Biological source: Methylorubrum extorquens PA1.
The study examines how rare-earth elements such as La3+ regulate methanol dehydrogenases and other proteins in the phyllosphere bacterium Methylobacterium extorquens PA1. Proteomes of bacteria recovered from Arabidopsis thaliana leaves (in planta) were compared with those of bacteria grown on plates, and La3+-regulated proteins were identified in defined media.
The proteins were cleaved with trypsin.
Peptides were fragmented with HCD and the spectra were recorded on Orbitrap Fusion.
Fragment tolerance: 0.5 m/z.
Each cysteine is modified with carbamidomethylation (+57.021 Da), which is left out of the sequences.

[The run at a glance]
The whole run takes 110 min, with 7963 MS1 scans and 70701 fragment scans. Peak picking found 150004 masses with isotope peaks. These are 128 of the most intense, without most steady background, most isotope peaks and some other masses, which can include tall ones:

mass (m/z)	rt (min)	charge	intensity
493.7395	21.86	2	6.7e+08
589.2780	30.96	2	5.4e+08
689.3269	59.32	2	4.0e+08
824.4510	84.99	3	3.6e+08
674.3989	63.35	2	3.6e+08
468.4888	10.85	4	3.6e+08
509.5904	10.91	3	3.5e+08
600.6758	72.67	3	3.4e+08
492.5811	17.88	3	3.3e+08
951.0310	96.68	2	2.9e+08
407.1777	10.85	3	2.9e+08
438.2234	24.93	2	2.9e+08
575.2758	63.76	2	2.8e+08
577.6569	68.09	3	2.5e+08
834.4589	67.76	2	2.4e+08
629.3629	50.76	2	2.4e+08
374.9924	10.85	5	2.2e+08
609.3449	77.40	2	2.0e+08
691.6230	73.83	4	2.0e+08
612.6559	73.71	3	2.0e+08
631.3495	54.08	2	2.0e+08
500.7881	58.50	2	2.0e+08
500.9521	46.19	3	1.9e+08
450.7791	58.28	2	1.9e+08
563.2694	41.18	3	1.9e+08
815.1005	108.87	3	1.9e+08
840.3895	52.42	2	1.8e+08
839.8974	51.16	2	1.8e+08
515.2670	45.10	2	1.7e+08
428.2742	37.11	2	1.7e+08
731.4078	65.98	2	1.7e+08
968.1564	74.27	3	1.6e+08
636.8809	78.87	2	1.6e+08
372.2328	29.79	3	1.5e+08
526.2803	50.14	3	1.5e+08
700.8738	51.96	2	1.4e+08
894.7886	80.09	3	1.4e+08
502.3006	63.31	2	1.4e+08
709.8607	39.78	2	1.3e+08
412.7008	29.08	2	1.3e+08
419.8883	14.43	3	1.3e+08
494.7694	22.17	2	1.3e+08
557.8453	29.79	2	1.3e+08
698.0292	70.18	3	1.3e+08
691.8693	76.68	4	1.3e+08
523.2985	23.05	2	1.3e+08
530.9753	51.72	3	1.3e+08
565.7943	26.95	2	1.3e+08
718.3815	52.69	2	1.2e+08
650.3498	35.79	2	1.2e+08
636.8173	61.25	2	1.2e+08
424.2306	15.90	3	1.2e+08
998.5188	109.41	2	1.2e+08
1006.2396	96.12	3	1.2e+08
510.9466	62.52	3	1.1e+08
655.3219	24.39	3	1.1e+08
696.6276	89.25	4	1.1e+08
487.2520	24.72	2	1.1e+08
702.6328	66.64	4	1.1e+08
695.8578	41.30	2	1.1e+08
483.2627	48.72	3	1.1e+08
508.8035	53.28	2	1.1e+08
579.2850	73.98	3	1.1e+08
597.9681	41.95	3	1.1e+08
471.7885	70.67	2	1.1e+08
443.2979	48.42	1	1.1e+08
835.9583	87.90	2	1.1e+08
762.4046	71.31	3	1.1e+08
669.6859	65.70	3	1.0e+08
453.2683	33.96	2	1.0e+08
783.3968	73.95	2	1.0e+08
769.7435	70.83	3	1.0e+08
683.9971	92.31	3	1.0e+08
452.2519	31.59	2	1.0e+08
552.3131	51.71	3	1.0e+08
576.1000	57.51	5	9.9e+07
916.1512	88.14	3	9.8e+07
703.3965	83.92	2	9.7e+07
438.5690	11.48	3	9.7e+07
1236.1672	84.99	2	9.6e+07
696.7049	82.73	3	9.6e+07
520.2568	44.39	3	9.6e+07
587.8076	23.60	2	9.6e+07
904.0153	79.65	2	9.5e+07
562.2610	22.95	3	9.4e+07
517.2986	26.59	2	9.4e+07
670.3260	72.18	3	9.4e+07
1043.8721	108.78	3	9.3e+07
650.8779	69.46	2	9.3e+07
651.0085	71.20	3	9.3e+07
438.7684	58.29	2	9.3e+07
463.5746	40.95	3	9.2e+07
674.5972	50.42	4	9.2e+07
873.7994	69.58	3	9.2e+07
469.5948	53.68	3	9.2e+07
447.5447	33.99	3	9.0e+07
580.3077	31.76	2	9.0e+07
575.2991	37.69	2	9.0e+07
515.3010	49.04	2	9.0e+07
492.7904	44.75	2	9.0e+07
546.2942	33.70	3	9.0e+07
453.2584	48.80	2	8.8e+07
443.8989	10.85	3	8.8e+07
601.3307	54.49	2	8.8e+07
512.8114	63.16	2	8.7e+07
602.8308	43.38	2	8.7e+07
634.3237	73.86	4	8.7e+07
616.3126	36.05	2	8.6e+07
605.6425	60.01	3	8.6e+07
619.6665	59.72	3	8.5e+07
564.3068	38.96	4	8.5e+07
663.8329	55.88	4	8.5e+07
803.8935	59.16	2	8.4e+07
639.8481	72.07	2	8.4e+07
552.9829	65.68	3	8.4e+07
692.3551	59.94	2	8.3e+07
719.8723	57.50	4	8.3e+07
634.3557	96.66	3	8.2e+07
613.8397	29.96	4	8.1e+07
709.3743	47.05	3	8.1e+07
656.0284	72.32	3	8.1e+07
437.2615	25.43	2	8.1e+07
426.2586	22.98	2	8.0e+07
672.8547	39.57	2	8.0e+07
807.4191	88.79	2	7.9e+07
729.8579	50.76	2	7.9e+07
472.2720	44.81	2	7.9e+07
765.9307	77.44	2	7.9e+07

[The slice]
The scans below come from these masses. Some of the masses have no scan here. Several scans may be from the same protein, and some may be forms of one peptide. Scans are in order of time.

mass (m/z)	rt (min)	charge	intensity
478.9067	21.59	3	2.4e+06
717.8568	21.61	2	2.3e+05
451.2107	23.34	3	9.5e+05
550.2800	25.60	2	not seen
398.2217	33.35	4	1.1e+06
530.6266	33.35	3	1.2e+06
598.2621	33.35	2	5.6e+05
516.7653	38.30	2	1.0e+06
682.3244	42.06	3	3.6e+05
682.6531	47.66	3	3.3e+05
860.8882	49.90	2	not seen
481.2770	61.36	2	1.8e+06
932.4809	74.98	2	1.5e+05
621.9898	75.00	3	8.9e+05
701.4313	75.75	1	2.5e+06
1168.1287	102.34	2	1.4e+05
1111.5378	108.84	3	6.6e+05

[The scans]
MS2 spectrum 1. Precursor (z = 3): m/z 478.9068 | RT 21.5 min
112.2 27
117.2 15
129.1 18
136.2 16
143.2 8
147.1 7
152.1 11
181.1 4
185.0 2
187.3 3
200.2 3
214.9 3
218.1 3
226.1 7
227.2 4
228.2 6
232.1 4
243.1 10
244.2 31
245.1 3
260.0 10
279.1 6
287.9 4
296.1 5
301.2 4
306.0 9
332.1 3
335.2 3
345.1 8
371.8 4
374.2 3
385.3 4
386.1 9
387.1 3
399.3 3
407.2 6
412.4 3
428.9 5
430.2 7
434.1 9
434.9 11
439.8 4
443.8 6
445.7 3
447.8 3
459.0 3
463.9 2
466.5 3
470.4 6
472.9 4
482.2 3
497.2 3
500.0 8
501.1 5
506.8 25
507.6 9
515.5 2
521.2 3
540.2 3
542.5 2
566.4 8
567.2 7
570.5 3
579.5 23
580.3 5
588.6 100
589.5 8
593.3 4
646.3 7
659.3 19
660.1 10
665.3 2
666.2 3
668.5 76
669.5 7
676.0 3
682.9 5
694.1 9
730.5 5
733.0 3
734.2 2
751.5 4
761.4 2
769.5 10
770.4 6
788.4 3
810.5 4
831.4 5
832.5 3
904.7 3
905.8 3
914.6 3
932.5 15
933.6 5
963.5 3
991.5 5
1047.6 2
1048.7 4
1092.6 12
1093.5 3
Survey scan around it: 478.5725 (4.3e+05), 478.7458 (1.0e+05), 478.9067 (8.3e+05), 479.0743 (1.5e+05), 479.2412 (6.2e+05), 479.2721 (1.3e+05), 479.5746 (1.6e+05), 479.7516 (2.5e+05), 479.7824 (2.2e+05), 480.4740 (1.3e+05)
Potential peptides:
#1 VCYSRPPTETPK (confident)
Protein: DUF2155 domain-containing protein (BK022_17145, A0A1S1P394, Methylorubrum extorquens)
Fragment assignments: 147.1 = y1, 244.2 = y2, 769.5 = y7, 506.8 = y9^2, 588.6 = y10^2, 668.5 = y11^2, 260.0 = b2, 666.2 = b5, 129.1 = y1-H2O, 579.5 = y10-H2O^2, 659.3 = y11-H2O^2, 232.1 = a2, 136.2 = Y immonium, 770.4 = y7 13C

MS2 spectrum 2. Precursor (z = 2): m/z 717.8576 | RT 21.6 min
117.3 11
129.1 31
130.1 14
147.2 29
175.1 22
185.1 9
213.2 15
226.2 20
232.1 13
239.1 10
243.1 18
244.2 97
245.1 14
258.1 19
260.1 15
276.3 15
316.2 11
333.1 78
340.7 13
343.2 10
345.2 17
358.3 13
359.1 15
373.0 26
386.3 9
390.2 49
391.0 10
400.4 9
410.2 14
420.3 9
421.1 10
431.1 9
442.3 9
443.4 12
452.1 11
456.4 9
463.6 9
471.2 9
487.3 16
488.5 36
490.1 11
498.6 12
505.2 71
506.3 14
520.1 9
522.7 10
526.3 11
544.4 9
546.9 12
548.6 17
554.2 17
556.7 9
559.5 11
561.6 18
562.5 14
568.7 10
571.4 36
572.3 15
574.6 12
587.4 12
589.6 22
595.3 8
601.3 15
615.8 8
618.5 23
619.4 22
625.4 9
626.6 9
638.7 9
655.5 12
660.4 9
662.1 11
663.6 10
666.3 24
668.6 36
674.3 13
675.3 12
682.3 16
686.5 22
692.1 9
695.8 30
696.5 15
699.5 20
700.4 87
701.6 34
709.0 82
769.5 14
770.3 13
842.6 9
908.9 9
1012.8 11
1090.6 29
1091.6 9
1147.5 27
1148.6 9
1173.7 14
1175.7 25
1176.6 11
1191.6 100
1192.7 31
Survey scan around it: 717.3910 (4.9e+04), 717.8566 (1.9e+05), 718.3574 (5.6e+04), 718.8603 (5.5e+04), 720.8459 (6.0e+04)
The same neutral mass as scan 1, at another charge and at about the same time. The peaks in common include scan 1's b2, b5, y1, y2, y7 and y11^2.
Potential peptides:
#1 VCYSRPPTETPK (confident)
Protein: DUF2155 domain-containing protein (BK022_17145, A0A1S1P394, Methylorubrum extorquens)
Fragment assignments: 147.2 = y1, 244.2 = y2, 345.2 = y3, 769.5 = y7, 1012.8 = y9, 1175.7 = y10, 668.6 = y11^2, 260.1 = b2, 666.3 = b5, 1090.6 = b9, 1191.6 = b10, 129.1 = y1-H2O, 226.2 = y2-H2O, 1173.7 = b10-H2O, 232.1 = a2, 709.0 = precursor-H2O^2, 1091.6 = b9 13C, 1176.6 = y10 13C, 1192.7 = b10 13C

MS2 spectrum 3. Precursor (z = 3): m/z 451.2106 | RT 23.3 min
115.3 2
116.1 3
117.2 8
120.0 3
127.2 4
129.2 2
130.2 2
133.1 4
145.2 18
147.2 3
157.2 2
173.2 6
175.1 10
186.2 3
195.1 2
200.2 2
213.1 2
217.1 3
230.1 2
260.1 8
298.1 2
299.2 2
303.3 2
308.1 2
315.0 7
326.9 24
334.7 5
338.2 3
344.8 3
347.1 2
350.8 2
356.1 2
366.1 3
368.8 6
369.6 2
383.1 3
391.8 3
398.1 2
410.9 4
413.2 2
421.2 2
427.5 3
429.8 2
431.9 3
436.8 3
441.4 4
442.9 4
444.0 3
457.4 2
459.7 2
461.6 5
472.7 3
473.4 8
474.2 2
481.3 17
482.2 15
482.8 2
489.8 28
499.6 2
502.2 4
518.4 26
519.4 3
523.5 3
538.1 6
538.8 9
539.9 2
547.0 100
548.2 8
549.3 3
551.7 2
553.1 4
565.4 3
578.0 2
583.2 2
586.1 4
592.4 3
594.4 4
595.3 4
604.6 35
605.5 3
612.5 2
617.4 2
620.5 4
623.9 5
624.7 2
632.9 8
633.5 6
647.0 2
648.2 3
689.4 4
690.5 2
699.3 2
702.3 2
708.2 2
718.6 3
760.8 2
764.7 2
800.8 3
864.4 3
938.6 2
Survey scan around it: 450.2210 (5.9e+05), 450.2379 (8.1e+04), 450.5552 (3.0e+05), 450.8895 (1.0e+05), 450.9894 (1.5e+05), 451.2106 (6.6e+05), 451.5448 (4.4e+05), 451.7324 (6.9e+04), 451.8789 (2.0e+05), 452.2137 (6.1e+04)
Potential peptides:
#1 SGDGGPGCVSFRR (confident)
Protein: GTPase Obg (obg, A9VYM4, Methylorubrum extorquens)
Fragment assignments: 175.1 = y1, 565.4 = y4, 489.8 = y8^2, 326.9 = y8^3, 518.4 = y9^2, 547.0 = y10^2, 604.6 = y11^2, 145.2 = b2, 260.1 = b3, 117.2 = a2, 120.0 = F immonium

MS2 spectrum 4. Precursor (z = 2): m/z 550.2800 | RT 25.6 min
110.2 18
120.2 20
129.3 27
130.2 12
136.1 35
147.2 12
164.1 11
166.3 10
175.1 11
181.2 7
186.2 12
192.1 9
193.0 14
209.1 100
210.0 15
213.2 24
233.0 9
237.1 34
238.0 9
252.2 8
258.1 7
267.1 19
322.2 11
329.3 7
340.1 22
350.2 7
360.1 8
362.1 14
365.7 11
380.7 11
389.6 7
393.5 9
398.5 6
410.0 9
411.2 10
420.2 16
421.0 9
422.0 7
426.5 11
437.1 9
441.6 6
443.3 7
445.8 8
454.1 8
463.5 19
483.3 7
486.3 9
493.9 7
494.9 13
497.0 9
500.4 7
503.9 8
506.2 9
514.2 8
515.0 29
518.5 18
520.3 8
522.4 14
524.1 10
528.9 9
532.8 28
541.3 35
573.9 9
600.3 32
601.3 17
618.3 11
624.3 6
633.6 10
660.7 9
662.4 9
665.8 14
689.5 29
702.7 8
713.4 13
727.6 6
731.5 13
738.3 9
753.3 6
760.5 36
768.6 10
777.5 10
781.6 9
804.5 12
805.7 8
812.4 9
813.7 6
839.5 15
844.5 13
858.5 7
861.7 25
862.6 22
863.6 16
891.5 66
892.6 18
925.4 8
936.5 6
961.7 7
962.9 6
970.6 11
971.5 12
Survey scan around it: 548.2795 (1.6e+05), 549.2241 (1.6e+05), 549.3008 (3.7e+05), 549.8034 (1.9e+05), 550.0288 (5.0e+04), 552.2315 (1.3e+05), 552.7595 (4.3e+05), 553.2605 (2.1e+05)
Potential peptides:
#1 AHMAAAGLAMR (confident)
Protein: Imidazole glycerol phosphate synthase subunit HisF (hisF, A9W5U0, Methylorubrum extorquens)
Fragment assignments: 175.1 = y1, 618.3 = y6, 689.5 = y7, 760.5 = y8, 891.5 = y9, 515.0 = y10^2, 209.1 = b2, 340.1 = b3, 411.2 = b4, 925.4 = b10, 360.1 = y3-NH3, 322.2 = b3-H2O, 181.2 = a2, 541.3 = precursor-H2O^2, 110.2 = H immonium, 892.6 = y9 13C

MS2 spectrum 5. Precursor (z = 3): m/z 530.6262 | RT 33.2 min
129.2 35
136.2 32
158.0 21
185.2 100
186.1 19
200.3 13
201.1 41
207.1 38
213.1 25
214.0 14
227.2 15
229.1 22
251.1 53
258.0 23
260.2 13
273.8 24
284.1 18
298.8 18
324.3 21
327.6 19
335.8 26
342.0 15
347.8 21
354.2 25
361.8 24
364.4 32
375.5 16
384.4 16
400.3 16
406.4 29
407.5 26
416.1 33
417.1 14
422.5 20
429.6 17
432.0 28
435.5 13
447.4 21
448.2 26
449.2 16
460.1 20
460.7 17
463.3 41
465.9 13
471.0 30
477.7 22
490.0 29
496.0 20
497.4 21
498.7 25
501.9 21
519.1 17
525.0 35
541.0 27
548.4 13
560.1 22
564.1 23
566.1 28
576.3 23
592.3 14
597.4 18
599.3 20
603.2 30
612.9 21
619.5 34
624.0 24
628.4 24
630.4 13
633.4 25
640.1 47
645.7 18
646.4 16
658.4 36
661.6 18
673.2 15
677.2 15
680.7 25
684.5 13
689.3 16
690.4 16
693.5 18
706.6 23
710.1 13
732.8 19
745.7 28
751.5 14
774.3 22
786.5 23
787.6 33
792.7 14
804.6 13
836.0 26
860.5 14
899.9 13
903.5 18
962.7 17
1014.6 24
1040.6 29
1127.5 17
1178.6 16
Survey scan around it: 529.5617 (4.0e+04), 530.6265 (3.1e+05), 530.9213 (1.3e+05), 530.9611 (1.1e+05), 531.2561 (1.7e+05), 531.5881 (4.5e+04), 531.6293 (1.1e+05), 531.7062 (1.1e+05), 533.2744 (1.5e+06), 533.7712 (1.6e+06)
Potential peptides:
#1 VLLHLVEGTSEHAGK (probable)
Protein: GTPase Obg (obg, A9VYM4, Methylorubrum extorquens)
Fragment assignments: 628.4 = y6, 1014.6 = y10, 1127.5 = y11, 689.3 = y13^2, 213.1 = b2, 463.3 = b4, 576.3 = b5, 804.6 = b7, 962.7 = b9, 1178.6 = b11, 658.4 = b12^2, 129.2 = y1-H2O, 185.2 = a2, 786.5 = y8 or b7-H2O

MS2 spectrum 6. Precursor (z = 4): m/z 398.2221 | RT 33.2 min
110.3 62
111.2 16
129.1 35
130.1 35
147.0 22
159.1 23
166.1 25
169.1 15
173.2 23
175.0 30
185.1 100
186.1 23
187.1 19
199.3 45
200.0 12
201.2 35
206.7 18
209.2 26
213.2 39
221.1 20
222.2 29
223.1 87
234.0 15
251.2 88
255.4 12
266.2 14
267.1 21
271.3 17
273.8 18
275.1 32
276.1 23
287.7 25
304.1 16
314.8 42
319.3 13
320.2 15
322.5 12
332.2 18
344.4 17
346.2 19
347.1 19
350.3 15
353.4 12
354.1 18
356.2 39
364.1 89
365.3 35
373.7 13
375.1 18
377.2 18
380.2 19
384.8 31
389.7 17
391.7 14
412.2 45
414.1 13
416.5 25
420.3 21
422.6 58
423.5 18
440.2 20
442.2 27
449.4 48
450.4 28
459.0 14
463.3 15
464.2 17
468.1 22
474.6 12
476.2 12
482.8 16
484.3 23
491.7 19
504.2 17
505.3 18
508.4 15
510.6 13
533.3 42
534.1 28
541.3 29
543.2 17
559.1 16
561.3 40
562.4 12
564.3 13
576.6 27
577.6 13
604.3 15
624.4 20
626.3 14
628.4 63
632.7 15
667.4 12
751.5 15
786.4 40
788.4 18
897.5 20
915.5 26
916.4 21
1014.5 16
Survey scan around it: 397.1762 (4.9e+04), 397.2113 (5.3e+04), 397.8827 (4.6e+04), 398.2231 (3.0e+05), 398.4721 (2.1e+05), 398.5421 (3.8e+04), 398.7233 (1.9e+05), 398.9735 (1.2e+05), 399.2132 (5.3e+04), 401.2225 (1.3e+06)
Same neutral mass as scan 5, in a different charge state and at about the same time. The peaks in common include scan 5's b2, b4, y6 and y10.
Potential peptides:
#1 VLLHLVEGTSEHAGK (confident)
Protein: GTPase Obg (obg, A9VYM4, Methylorubrum extorquens)
Fragment assignments: 147.0 = y1, 275.1 = y3, 412.2 = y4, 541.3 = y5, 628.4 = y6, 314.8 = y6^2, 786.4 = y8, 915.5 = y9, 1014.5 = y10, 564.3 = y11^2, 213.2 = b2, 463.3 = b4, 129.1 = y1-H2O, 185.1 = a2, 422.6 = y12^3 or b8-H2O^2, 110.3 = H immonium

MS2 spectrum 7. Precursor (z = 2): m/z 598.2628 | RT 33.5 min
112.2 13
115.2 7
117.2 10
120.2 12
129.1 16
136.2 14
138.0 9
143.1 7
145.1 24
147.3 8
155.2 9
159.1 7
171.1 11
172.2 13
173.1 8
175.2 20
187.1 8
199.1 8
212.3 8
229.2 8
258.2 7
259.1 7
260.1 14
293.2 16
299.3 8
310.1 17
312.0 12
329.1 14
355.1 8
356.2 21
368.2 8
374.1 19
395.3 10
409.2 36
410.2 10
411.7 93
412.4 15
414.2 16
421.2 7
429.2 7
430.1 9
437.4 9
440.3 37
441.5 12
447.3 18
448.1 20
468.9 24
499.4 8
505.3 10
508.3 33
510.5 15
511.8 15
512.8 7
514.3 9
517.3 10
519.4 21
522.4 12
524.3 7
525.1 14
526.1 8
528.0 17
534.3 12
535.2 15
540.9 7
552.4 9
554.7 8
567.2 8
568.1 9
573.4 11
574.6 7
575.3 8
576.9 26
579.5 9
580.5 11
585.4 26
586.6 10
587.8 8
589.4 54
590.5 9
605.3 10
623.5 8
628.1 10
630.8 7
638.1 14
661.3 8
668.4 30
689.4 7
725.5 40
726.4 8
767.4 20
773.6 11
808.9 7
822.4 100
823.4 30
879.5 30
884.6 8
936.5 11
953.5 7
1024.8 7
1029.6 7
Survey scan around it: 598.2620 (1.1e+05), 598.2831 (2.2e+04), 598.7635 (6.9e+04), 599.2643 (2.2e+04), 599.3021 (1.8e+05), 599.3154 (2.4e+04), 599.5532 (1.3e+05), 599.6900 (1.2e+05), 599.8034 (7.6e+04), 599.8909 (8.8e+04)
Compared with scan 3, the neutral mass is about 156.10 Da lighter. Recurring here: scan 3's b2, b3 and y1. Moved by the same mass, divided by the ion's charge: that scan's y4 to 409.2 (y3 here), y8^2 to 411.7 (y7^2 here), y9^2 to 440.3 (y8^2 here), y10^2 to 468.9 (y9^2 here).
Potential peptides:
#1 SGDGGPGCVSFR (confident)
Protein: GTPase Obg (obg, A9VYM4, Methylorubrum extorquens)
Fragment assignments: 175.2 = y1, 409.2 = y3, 508.3 = y4, 668.4 = y5, 725.5 = y6, 822.4 = y7, 411.7 = y7^2, 879.5 = y8, 440.3 = y8^2, 936.5 = y9, 468.9 = y9^2, 145.1 = b2, 260.1 = b3, 374.1 = b5, 299.3 = b4-H2O, 356.2 = b5-H2O, 117.2 = a2, 589.4 = precursor-H2O^2, 120.2 = F immonium, 410.2 = y3 13C, 726.4 = y6 13C, 823.4 = y7 13C

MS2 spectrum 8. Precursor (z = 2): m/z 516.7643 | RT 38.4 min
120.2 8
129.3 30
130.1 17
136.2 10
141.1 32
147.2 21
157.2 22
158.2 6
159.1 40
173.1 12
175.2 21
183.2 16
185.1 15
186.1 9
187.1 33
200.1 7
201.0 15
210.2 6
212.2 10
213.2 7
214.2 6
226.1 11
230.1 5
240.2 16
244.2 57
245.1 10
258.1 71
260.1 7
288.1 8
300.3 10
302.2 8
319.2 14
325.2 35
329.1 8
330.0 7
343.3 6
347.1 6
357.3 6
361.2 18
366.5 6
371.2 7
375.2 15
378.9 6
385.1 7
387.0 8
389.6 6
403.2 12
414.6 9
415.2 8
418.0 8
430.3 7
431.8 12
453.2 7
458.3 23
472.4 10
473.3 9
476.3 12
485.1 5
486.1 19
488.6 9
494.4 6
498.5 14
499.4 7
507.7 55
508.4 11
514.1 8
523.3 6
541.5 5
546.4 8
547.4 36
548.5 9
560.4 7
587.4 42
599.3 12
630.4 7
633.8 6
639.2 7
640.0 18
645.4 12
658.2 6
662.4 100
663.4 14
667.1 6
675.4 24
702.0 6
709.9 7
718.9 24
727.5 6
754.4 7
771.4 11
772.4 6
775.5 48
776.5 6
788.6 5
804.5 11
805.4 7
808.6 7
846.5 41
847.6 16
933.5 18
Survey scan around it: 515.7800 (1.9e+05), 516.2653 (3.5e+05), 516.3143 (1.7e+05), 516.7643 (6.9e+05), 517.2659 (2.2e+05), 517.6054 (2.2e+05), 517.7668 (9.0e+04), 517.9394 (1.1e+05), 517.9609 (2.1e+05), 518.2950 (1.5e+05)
Potential peptides:
#1 ADALDADTLK (confident)
Protein: GTPase Obg (obg, A9VYM4, Methylorubrum extorquens)
Fragment assignments: 147.2 = y1, 260.1 = y2, 361.2 = y3, 476.3 = y4, 547.4 = y5, 662.4 = y6, 775.5 = y7, 846.5 = y8, 187.1 = b2, 258.1 = b3, 371.2 = b4, 486.1 = b5, 458.3 = y4-H2O, 645.4 = y6-NH3, 240.2 = b3-H2O, 159.1 = a2, 230.1 = a3, 507.7 = precursor-H2O^2, 548.5 = y5 13C, 663.4 = y6 13C, 776.5 = y7 13C, 847.6 = y8 13C

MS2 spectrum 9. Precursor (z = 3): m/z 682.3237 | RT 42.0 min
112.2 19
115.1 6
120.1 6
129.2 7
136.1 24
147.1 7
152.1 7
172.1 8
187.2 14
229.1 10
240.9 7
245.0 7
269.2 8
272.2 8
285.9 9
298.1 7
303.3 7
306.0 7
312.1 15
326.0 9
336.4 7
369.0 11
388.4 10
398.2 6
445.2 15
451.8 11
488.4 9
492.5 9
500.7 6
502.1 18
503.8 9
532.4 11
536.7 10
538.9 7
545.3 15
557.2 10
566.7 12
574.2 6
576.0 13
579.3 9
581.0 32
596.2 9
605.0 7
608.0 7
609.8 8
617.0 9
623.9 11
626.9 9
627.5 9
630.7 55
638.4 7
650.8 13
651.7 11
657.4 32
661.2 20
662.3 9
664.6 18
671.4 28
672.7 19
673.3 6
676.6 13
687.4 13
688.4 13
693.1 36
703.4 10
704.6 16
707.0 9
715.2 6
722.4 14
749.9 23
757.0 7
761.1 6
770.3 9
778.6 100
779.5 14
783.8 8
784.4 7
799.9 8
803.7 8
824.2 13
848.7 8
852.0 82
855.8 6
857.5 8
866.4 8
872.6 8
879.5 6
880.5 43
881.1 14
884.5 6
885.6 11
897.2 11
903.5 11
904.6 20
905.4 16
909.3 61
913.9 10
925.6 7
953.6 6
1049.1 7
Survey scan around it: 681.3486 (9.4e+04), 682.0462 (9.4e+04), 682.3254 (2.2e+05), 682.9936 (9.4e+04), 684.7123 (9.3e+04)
Potential peptides:
#1 GGNGGFGNAYFTTSTNRAPR (confident)
Protein: GTPase Obg (obg, A9VYM4, Methylorubrum extorquens)
Fragment assignments: 272.2 = y2, 451.8 = y8^2, 576.0 = y10^2, 657.4 = y11^2, 693.1 = y12^2, 749.9 = y13^2, 778.6 = y14^2, 880.5 = y16^2, 909.3 = y17^2, 115.1 = b2, 229.1 = b3, 285.9 = b4, 661.2 = b8, 784.4 = y7-NH3, 884.5 = y8-H2O, 269.2 = b4-NH3, 172.1 = y3^2 or b5^2, 326.0 = b5-NH3 or y3-NH3, 852.0 = y15^2 or b17^2, 676.6 = precursor-H2O^3, 120.1 = F immonium, 136.1 = Y immonium, 662.3 = b8 13C

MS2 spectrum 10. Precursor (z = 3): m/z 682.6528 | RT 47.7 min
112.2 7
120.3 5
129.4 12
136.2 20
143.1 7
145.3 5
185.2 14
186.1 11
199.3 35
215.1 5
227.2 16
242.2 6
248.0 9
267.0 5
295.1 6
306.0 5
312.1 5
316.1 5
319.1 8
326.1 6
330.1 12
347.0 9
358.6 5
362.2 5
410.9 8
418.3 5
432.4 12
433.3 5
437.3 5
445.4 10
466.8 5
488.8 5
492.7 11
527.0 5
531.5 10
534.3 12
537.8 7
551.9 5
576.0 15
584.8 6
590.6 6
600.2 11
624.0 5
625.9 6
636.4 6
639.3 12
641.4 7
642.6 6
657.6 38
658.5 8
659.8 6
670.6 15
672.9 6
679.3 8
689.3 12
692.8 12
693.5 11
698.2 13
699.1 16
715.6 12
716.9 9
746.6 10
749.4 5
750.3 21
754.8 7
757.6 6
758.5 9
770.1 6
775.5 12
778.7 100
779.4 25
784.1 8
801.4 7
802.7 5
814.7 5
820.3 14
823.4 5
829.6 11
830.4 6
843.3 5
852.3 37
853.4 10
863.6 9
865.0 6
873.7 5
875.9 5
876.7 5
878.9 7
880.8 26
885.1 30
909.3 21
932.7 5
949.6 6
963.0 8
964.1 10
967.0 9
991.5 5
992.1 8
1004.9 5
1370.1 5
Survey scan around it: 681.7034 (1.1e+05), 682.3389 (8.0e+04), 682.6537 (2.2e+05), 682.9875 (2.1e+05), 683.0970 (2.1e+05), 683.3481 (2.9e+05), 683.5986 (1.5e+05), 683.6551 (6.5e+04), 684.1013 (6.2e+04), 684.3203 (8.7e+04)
Against scan 9, the neutral mass is about 0.99 Da heavier. Shared peaks include scan 9's y10^2, y11^2, y12^2, y13^2, y14^2, y16^2 and y17^2.
Potential peptides:
#1 GGNGGFGN(+0.98)AYFTTSTNRAPR (possible)
#2 GGN(+0.98)GGFGNAYFTTSTNRAPR (unlikely)
#3 GGNGGFGNAYFTTSTN(+0.98)RAPR (unlikely)
The fragments leave the site open.
Protein: GTPase Obg (obg, A9VYM4, Methylorubrum extorquens)
Fragment assignments (top candidate): 801.4 = y7, 576.0 = y10^2, 657.6 = y11^2, 692.8 = y12^2, 750.3 = y13^2, 778.7 = y14^2, 880.8 = y16^2, 909.3 = y17^2, 852.3 = b17^2 or y15^2, 120.3 = F immonium, 136.2 = Y immonium

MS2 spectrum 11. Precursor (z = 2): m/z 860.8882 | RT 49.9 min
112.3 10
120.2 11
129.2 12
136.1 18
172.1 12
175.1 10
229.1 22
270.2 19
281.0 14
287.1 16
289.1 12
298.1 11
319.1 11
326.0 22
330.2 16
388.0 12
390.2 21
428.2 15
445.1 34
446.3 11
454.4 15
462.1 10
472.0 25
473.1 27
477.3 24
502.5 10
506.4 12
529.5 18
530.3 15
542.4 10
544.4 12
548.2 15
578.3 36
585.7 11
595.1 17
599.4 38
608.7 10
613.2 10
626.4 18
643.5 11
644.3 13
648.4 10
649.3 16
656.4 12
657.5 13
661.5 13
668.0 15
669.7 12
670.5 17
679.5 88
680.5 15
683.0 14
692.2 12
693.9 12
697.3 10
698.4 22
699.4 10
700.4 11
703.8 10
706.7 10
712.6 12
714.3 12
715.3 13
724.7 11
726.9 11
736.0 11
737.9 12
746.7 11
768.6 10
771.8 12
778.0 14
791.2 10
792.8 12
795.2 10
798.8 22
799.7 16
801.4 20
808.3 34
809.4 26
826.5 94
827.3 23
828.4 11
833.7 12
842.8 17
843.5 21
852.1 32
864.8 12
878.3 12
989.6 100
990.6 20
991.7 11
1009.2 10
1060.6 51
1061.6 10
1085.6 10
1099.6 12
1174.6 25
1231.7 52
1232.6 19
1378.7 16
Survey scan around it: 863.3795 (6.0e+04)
Potential peptides:
#1 GGNGGFGNAYFTTSTNR (confident)
Protein: GTPase Obg (obg, A9VYM4, Methylorubrum extorquens)
Fragment assignments: 175.1 = y1, 289.1 = y2, 390.2 = y3, 477.3 = y4, 578.3 = y5, 679.5 = y6, 826.5 = y7, 989.6 = y8, 1060.6 = y9, 1174.6 = y10, 1231.7 = y11, 1378.7 = y12, 229.1 = b3, 473.1 = b6-NH3, 644.3 = b8-NH3, 714.3 = b9-H2O, 715.3 = b9-NH3, 661.5 = b8 or y6-H2O, 852.1 = precursor-H2O^2, 120.2 = F immonium, 136.1 = Y immonium, 680.5 = y6 13C, 827.3 = y7 13C, 990.6 = y8 13C, 1061.6 = y9 13C, 1232.6 = y11 13C

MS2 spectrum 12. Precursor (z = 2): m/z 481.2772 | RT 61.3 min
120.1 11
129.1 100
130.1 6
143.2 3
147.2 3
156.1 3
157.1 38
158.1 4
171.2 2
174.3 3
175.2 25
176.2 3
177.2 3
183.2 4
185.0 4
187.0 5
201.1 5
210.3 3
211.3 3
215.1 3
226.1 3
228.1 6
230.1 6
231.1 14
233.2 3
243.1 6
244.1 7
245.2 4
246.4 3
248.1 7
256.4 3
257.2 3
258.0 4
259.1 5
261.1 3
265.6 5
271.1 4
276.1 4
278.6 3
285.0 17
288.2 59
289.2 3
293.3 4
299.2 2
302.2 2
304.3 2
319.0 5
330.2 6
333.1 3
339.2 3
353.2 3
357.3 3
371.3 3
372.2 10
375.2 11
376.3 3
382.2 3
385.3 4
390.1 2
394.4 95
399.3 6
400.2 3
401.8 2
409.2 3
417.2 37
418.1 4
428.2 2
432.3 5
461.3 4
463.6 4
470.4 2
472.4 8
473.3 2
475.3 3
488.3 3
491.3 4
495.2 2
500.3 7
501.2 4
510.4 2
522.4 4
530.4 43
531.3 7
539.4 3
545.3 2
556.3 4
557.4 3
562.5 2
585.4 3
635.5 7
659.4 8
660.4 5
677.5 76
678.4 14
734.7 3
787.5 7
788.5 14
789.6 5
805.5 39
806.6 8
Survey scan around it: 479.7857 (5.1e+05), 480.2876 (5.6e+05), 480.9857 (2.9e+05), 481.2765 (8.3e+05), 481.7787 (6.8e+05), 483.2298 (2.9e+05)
Potential peptides:
#1 GVQFLELR (confident)
Protein: Imidazole glycerol phosphate synthase subunit HisF (hisF, A9W5U0, Methylorubrum extorquens)
Fragment assignments: 175.2 = y1, 288.2 = y2, 417.2 = y3, 530.4 = y4, 677.5 = y5, 805.5 = y6, 157.1 = b2, 432.3 = b4, 545.3 = b5, 399.3 = y3-H2O, 659.4 = y5-H2O, 788.5 = y6-NH3, 129.1 = a2, 257.2 = a3, 120.1 = F immonium, 418.1 = y3 13C, 531.3 = y4 13C, 678.4 = y5 13C, 789.6 = y6-NH3 13C, 806.6 = y6 13C

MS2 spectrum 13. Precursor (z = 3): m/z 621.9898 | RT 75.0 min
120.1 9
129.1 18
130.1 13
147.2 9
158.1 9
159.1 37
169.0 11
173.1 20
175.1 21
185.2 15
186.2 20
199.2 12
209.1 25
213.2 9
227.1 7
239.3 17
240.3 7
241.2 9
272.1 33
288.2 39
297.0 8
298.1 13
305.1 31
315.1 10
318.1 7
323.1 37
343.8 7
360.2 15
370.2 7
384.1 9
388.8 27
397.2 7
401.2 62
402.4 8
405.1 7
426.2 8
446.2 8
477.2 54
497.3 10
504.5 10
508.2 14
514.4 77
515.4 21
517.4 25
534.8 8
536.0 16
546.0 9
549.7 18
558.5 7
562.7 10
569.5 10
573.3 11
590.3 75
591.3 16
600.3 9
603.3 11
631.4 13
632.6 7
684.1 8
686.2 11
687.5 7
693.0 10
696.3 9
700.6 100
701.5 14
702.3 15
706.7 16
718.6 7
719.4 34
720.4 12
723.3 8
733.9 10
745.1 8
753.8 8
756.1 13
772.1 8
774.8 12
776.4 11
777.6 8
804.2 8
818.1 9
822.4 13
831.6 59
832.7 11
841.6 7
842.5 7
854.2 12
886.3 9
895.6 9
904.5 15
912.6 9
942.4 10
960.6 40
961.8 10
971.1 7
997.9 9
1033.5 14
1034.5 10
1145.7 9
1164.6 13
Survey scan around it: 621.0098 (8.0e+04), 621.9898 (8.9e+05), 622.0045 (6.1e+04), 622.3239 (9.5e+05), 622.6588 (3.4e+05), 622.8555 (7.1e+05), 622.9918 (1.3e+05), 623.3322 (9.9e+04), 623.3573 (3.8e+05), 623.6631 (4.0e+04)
Potential peptides:
#1 HANPGLEGQEMWLILR (confident)
Protein: GTPase Obg (obg, A9VYM4, Methylorubrum extorquens)
Fragment assignments: 175.1 = y1, 288.2 = y2, 401.2 = y3, 514.4 = y4, 700.6 = y5, 831.6 = y6, 960.6 = y7, 1145.7 = y9, 209.1 = b2, 323.1 = b3, 477.2 = b5, 239.3 = b5^2, 590.3 = b6, 719.4 = b7, 360.2 = b7^2, 776.4 = b8, 388.8 = b8^2, 904.5 = b9, 1033.5 = b10, 517.4 = b10^2, 1164.6 = b11, 158.1 = y1-NH3, 305.1 = b3-H2O, 702.3 = b7-NH3, 573.3 = y9^2 or b6-NH3, 159.1 = W immonium, 402.4 = y3 13C, 515.4 = y4 13C, 591.3 = b6 13C, 701.5 = y5 13C, 720.4 = b7 13C, 832.7 = y6 13C, 1034.5 = b10 13C

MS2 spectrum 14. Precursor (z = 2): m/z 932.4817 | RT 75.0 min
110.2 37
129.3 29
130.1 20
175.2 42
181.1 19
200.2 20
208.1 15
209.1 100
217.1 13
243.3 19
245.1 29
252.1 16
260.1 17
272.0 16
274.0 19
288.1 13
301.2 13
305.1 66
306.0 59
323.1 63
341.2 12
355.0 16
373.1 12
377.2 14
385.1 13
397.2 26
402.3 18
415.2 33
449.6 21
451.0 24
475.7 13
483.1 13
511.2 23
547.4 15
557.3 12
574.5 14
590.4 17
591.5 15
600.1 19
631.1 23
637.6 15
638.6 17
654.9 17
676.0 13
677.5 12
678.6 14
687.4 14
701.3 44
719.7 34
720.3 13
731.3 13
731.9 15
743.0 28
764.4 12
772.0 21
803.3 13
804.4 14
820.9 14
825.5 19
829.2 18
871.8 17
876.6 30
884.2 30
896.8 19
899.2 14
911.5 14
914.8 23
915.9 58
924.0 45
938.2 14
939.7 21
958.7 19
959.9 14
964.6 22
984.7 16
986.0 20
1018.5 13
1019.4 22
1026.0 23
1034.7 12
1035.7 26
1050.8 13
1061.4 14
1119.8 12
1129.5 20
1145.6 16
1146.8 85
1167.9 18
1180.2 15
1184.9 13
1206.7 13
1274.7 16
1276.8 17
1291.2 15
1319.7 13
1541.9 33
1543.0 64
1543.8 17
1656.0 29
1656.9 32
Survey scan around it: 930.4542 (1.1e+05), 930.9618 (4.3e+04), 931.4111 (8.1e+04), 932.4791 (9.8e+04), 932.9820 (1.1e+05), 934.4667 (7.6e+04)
The same neutral mass as scan 13, in a different charge state and at about the same time. The peaks in common include that scan's b2, b3, b6, b7, y1, y2 and y9.
Potential peptides:
#1 HANPGLEGQEMWLILR (confident)
Protein: GTPase Obg (obg, A9VYM4, Methylorubrum extorquens)
Fragment assignments: 175.2 = y1, 288.1 = y2, 1145.6 = y9, 1274.7 = y10, 1541.9 = y13, 1656.0 = y14, 209.1 = b2, 323.1 = b3, 590.4 = b6, 719.7 = b7, 305.1 = b3-H2O, 402.3 = b4-H2O, 701.3 = b7-H2O, 181.1 = a2, 1656.9 = y14 13C

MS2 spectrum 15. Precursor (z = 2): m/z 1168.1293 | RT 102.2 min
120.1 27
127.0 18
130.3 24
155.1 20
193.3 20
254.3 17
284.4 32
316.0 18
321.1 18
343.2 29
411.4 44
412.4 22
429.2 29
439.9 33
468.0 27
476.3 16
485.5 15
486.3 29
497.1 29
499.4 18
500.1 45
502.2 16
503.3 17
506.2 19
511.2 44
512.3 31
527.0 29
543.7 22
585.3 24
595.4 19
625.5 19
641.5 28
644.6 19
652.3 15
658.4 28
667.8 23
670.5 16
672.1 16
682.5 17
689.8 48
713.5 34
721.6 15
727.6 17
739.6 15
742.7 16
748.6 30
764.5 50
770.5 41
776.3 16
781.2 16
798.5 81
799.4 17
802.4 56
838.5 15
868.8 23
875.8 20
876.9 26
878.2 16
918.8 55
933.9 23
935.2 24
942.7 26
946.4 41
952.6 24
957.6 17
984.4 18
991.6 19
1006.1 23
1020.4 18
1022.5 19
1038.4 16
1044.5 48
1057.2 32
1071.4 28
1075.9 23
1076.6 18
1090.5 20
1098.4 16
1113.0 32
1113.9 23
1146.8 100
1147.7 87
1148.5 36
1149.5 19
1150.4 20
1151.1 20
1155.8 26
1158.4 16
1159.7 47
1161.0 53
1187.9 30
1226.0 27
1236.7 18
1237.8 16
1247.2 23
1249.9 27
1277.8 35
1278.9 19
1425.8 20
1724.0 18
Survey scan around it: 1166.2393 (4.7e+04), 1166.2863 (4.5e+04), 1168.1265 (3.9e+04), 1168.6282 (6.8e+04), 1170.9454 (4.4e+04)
Potential peptides:
#1 AISEVLGGALFMPPDLAAAPAPAR (likely)
Protein: Two-component response regulator (TK0001_1219, A0A2N9AKC9, Methylorubrum extorquens), if the peptide is right
Fragment assignments: 343.2 = y3, 511.2 = y5, 952.6 = y10, 1146.8 = y12, 1277.8 = y13, 918.8 = y19^2, 500.1 = b5, 670.5 = b7, 727.6 = b8, 798.5 = b9, 595.4 = b6-H2O, 652.3 = b7-H2O, 585.3 = a6, 770.5 = a9, 120.1 = F immonium, 799.4 = b9 13C, 1147.7 = y12 13C, 1278.9 = y13 13C

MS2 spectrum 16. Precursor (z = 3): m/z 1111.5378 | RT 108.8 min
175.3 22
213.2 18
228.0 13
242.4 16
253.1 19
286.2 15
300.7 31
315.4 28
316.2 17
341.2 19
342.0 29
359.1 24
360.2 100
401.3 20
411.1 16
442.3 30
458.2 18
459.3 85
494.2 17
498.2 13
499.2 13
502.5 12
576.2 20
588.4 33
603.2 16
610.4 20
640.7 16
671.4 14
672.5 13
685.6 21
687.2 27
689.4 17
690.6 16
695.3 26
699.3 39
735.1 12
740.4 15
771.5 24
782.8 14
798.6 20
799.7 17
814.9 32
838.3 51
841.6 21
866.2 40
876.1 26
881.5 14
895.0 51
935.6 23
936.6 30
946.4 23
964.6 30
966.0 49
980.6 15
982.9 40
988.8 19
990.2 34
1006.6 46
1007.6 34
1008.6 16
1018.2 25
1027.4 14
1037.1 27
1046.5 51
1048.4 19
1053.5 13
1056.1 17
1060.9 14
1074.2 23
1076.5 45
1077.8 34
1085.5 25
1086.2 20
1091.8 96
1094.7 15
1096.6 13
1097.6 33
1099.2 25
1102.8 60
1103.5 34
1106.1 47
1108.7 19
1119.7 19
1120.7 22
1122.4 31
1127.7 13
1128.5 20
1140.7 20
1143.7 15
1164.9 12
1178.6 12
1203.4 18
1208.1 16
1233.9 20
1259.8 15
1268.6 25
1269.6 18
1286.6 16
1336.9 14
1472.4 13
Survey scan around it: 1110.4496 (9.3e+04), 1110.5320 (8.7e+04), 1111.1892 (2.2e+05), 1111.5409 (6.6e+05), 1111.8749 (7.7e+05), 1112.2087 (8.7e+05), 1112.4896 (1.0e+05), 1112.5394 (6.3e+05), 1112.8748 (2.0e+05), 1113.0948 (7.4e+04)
Potential peptides:
#1 GDDAVLQVPAGTQVFAEDGETLIADMTEVGQR (probable)
Protein: GTPase Obg (obg, A9VYM4, Methylorubrum extorquens)
Fragment assignments: 175.3 = y1, 360.2 = y3, 459.3 = y4, 588.4 = y5, 689.4 = y6, 935.6 = y8, 1006.6 = y9, 1119.7 = y10, 359.1 = b4, 458.2 = b5, 699.3 = b7, 798.6 = b8, 671.4 = y6-H2O or a7, 1007.6 = y9 13C

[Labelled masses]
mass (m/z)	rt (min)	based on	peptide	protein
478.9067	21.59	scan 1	VCYSRPPTETPK	DUF2155 domain-containing protein (A0A1S1P394)
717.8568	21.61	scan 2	VCYSRPPTETPK	DUF2155 domain-containing protein (A0A1S1P394)
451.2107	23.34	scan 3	SGDGGPGCVSFRR	obg
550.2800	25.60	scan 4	AHMAAAGLAMR	hisF
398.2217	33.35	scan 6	VLLHLVEGTSEHAGK	obg
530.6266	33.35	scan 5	VLLHLVEGTSEHAGK	obg
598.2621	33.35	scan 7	SGDGGPGCVSFR	obg
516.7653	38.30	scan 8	ADALDADTLK	obg
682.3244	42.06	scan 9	GGNGGFGNAYFTTSTNRAPR	obg
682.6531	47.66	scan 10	GGNGGFGN(+0.98)AYFTTSTNRAPR (site uncertain)	obg
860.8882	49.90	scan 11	GGNGGFGNAYFTTSTNR	obg
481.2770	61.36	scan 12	GVQFLELR	hisF
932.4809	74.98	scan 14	HANPGLEGQEMWLILR	obg
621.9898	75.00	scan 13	HANPGLEGQEMWLILR	obg
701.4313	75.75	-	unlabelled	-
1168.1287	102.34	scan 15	AISEVLGGALFMPPDLAAAPAPAR (uncertain)	Two-component response regulator (A0A2N9AKC9), if the peptide is right
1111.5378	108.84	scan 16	GDDAVLQVPAGTQVFAEDGETLIADMTEVGQR	obg

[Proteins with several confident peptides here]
- Scans 3, 5, 6, 7, 8, 9, 10, 11, 13, 14 and 16: 8 peptides of GTPase Obg (obg, A9VYM4, Methylorubrum extorquens). These scans cover residues 13-25, 83-114, 120-155, 239-253 and 281-290 of its 344 residues.
- Scans 4 and 12: 2 peptides of Imidazole glycerol phosphate synthase subunit HisF (hisF, A9W5U0, Methylorubrum extorquens). These scans cover residues 20-27 and 245-255 of its 258 residues.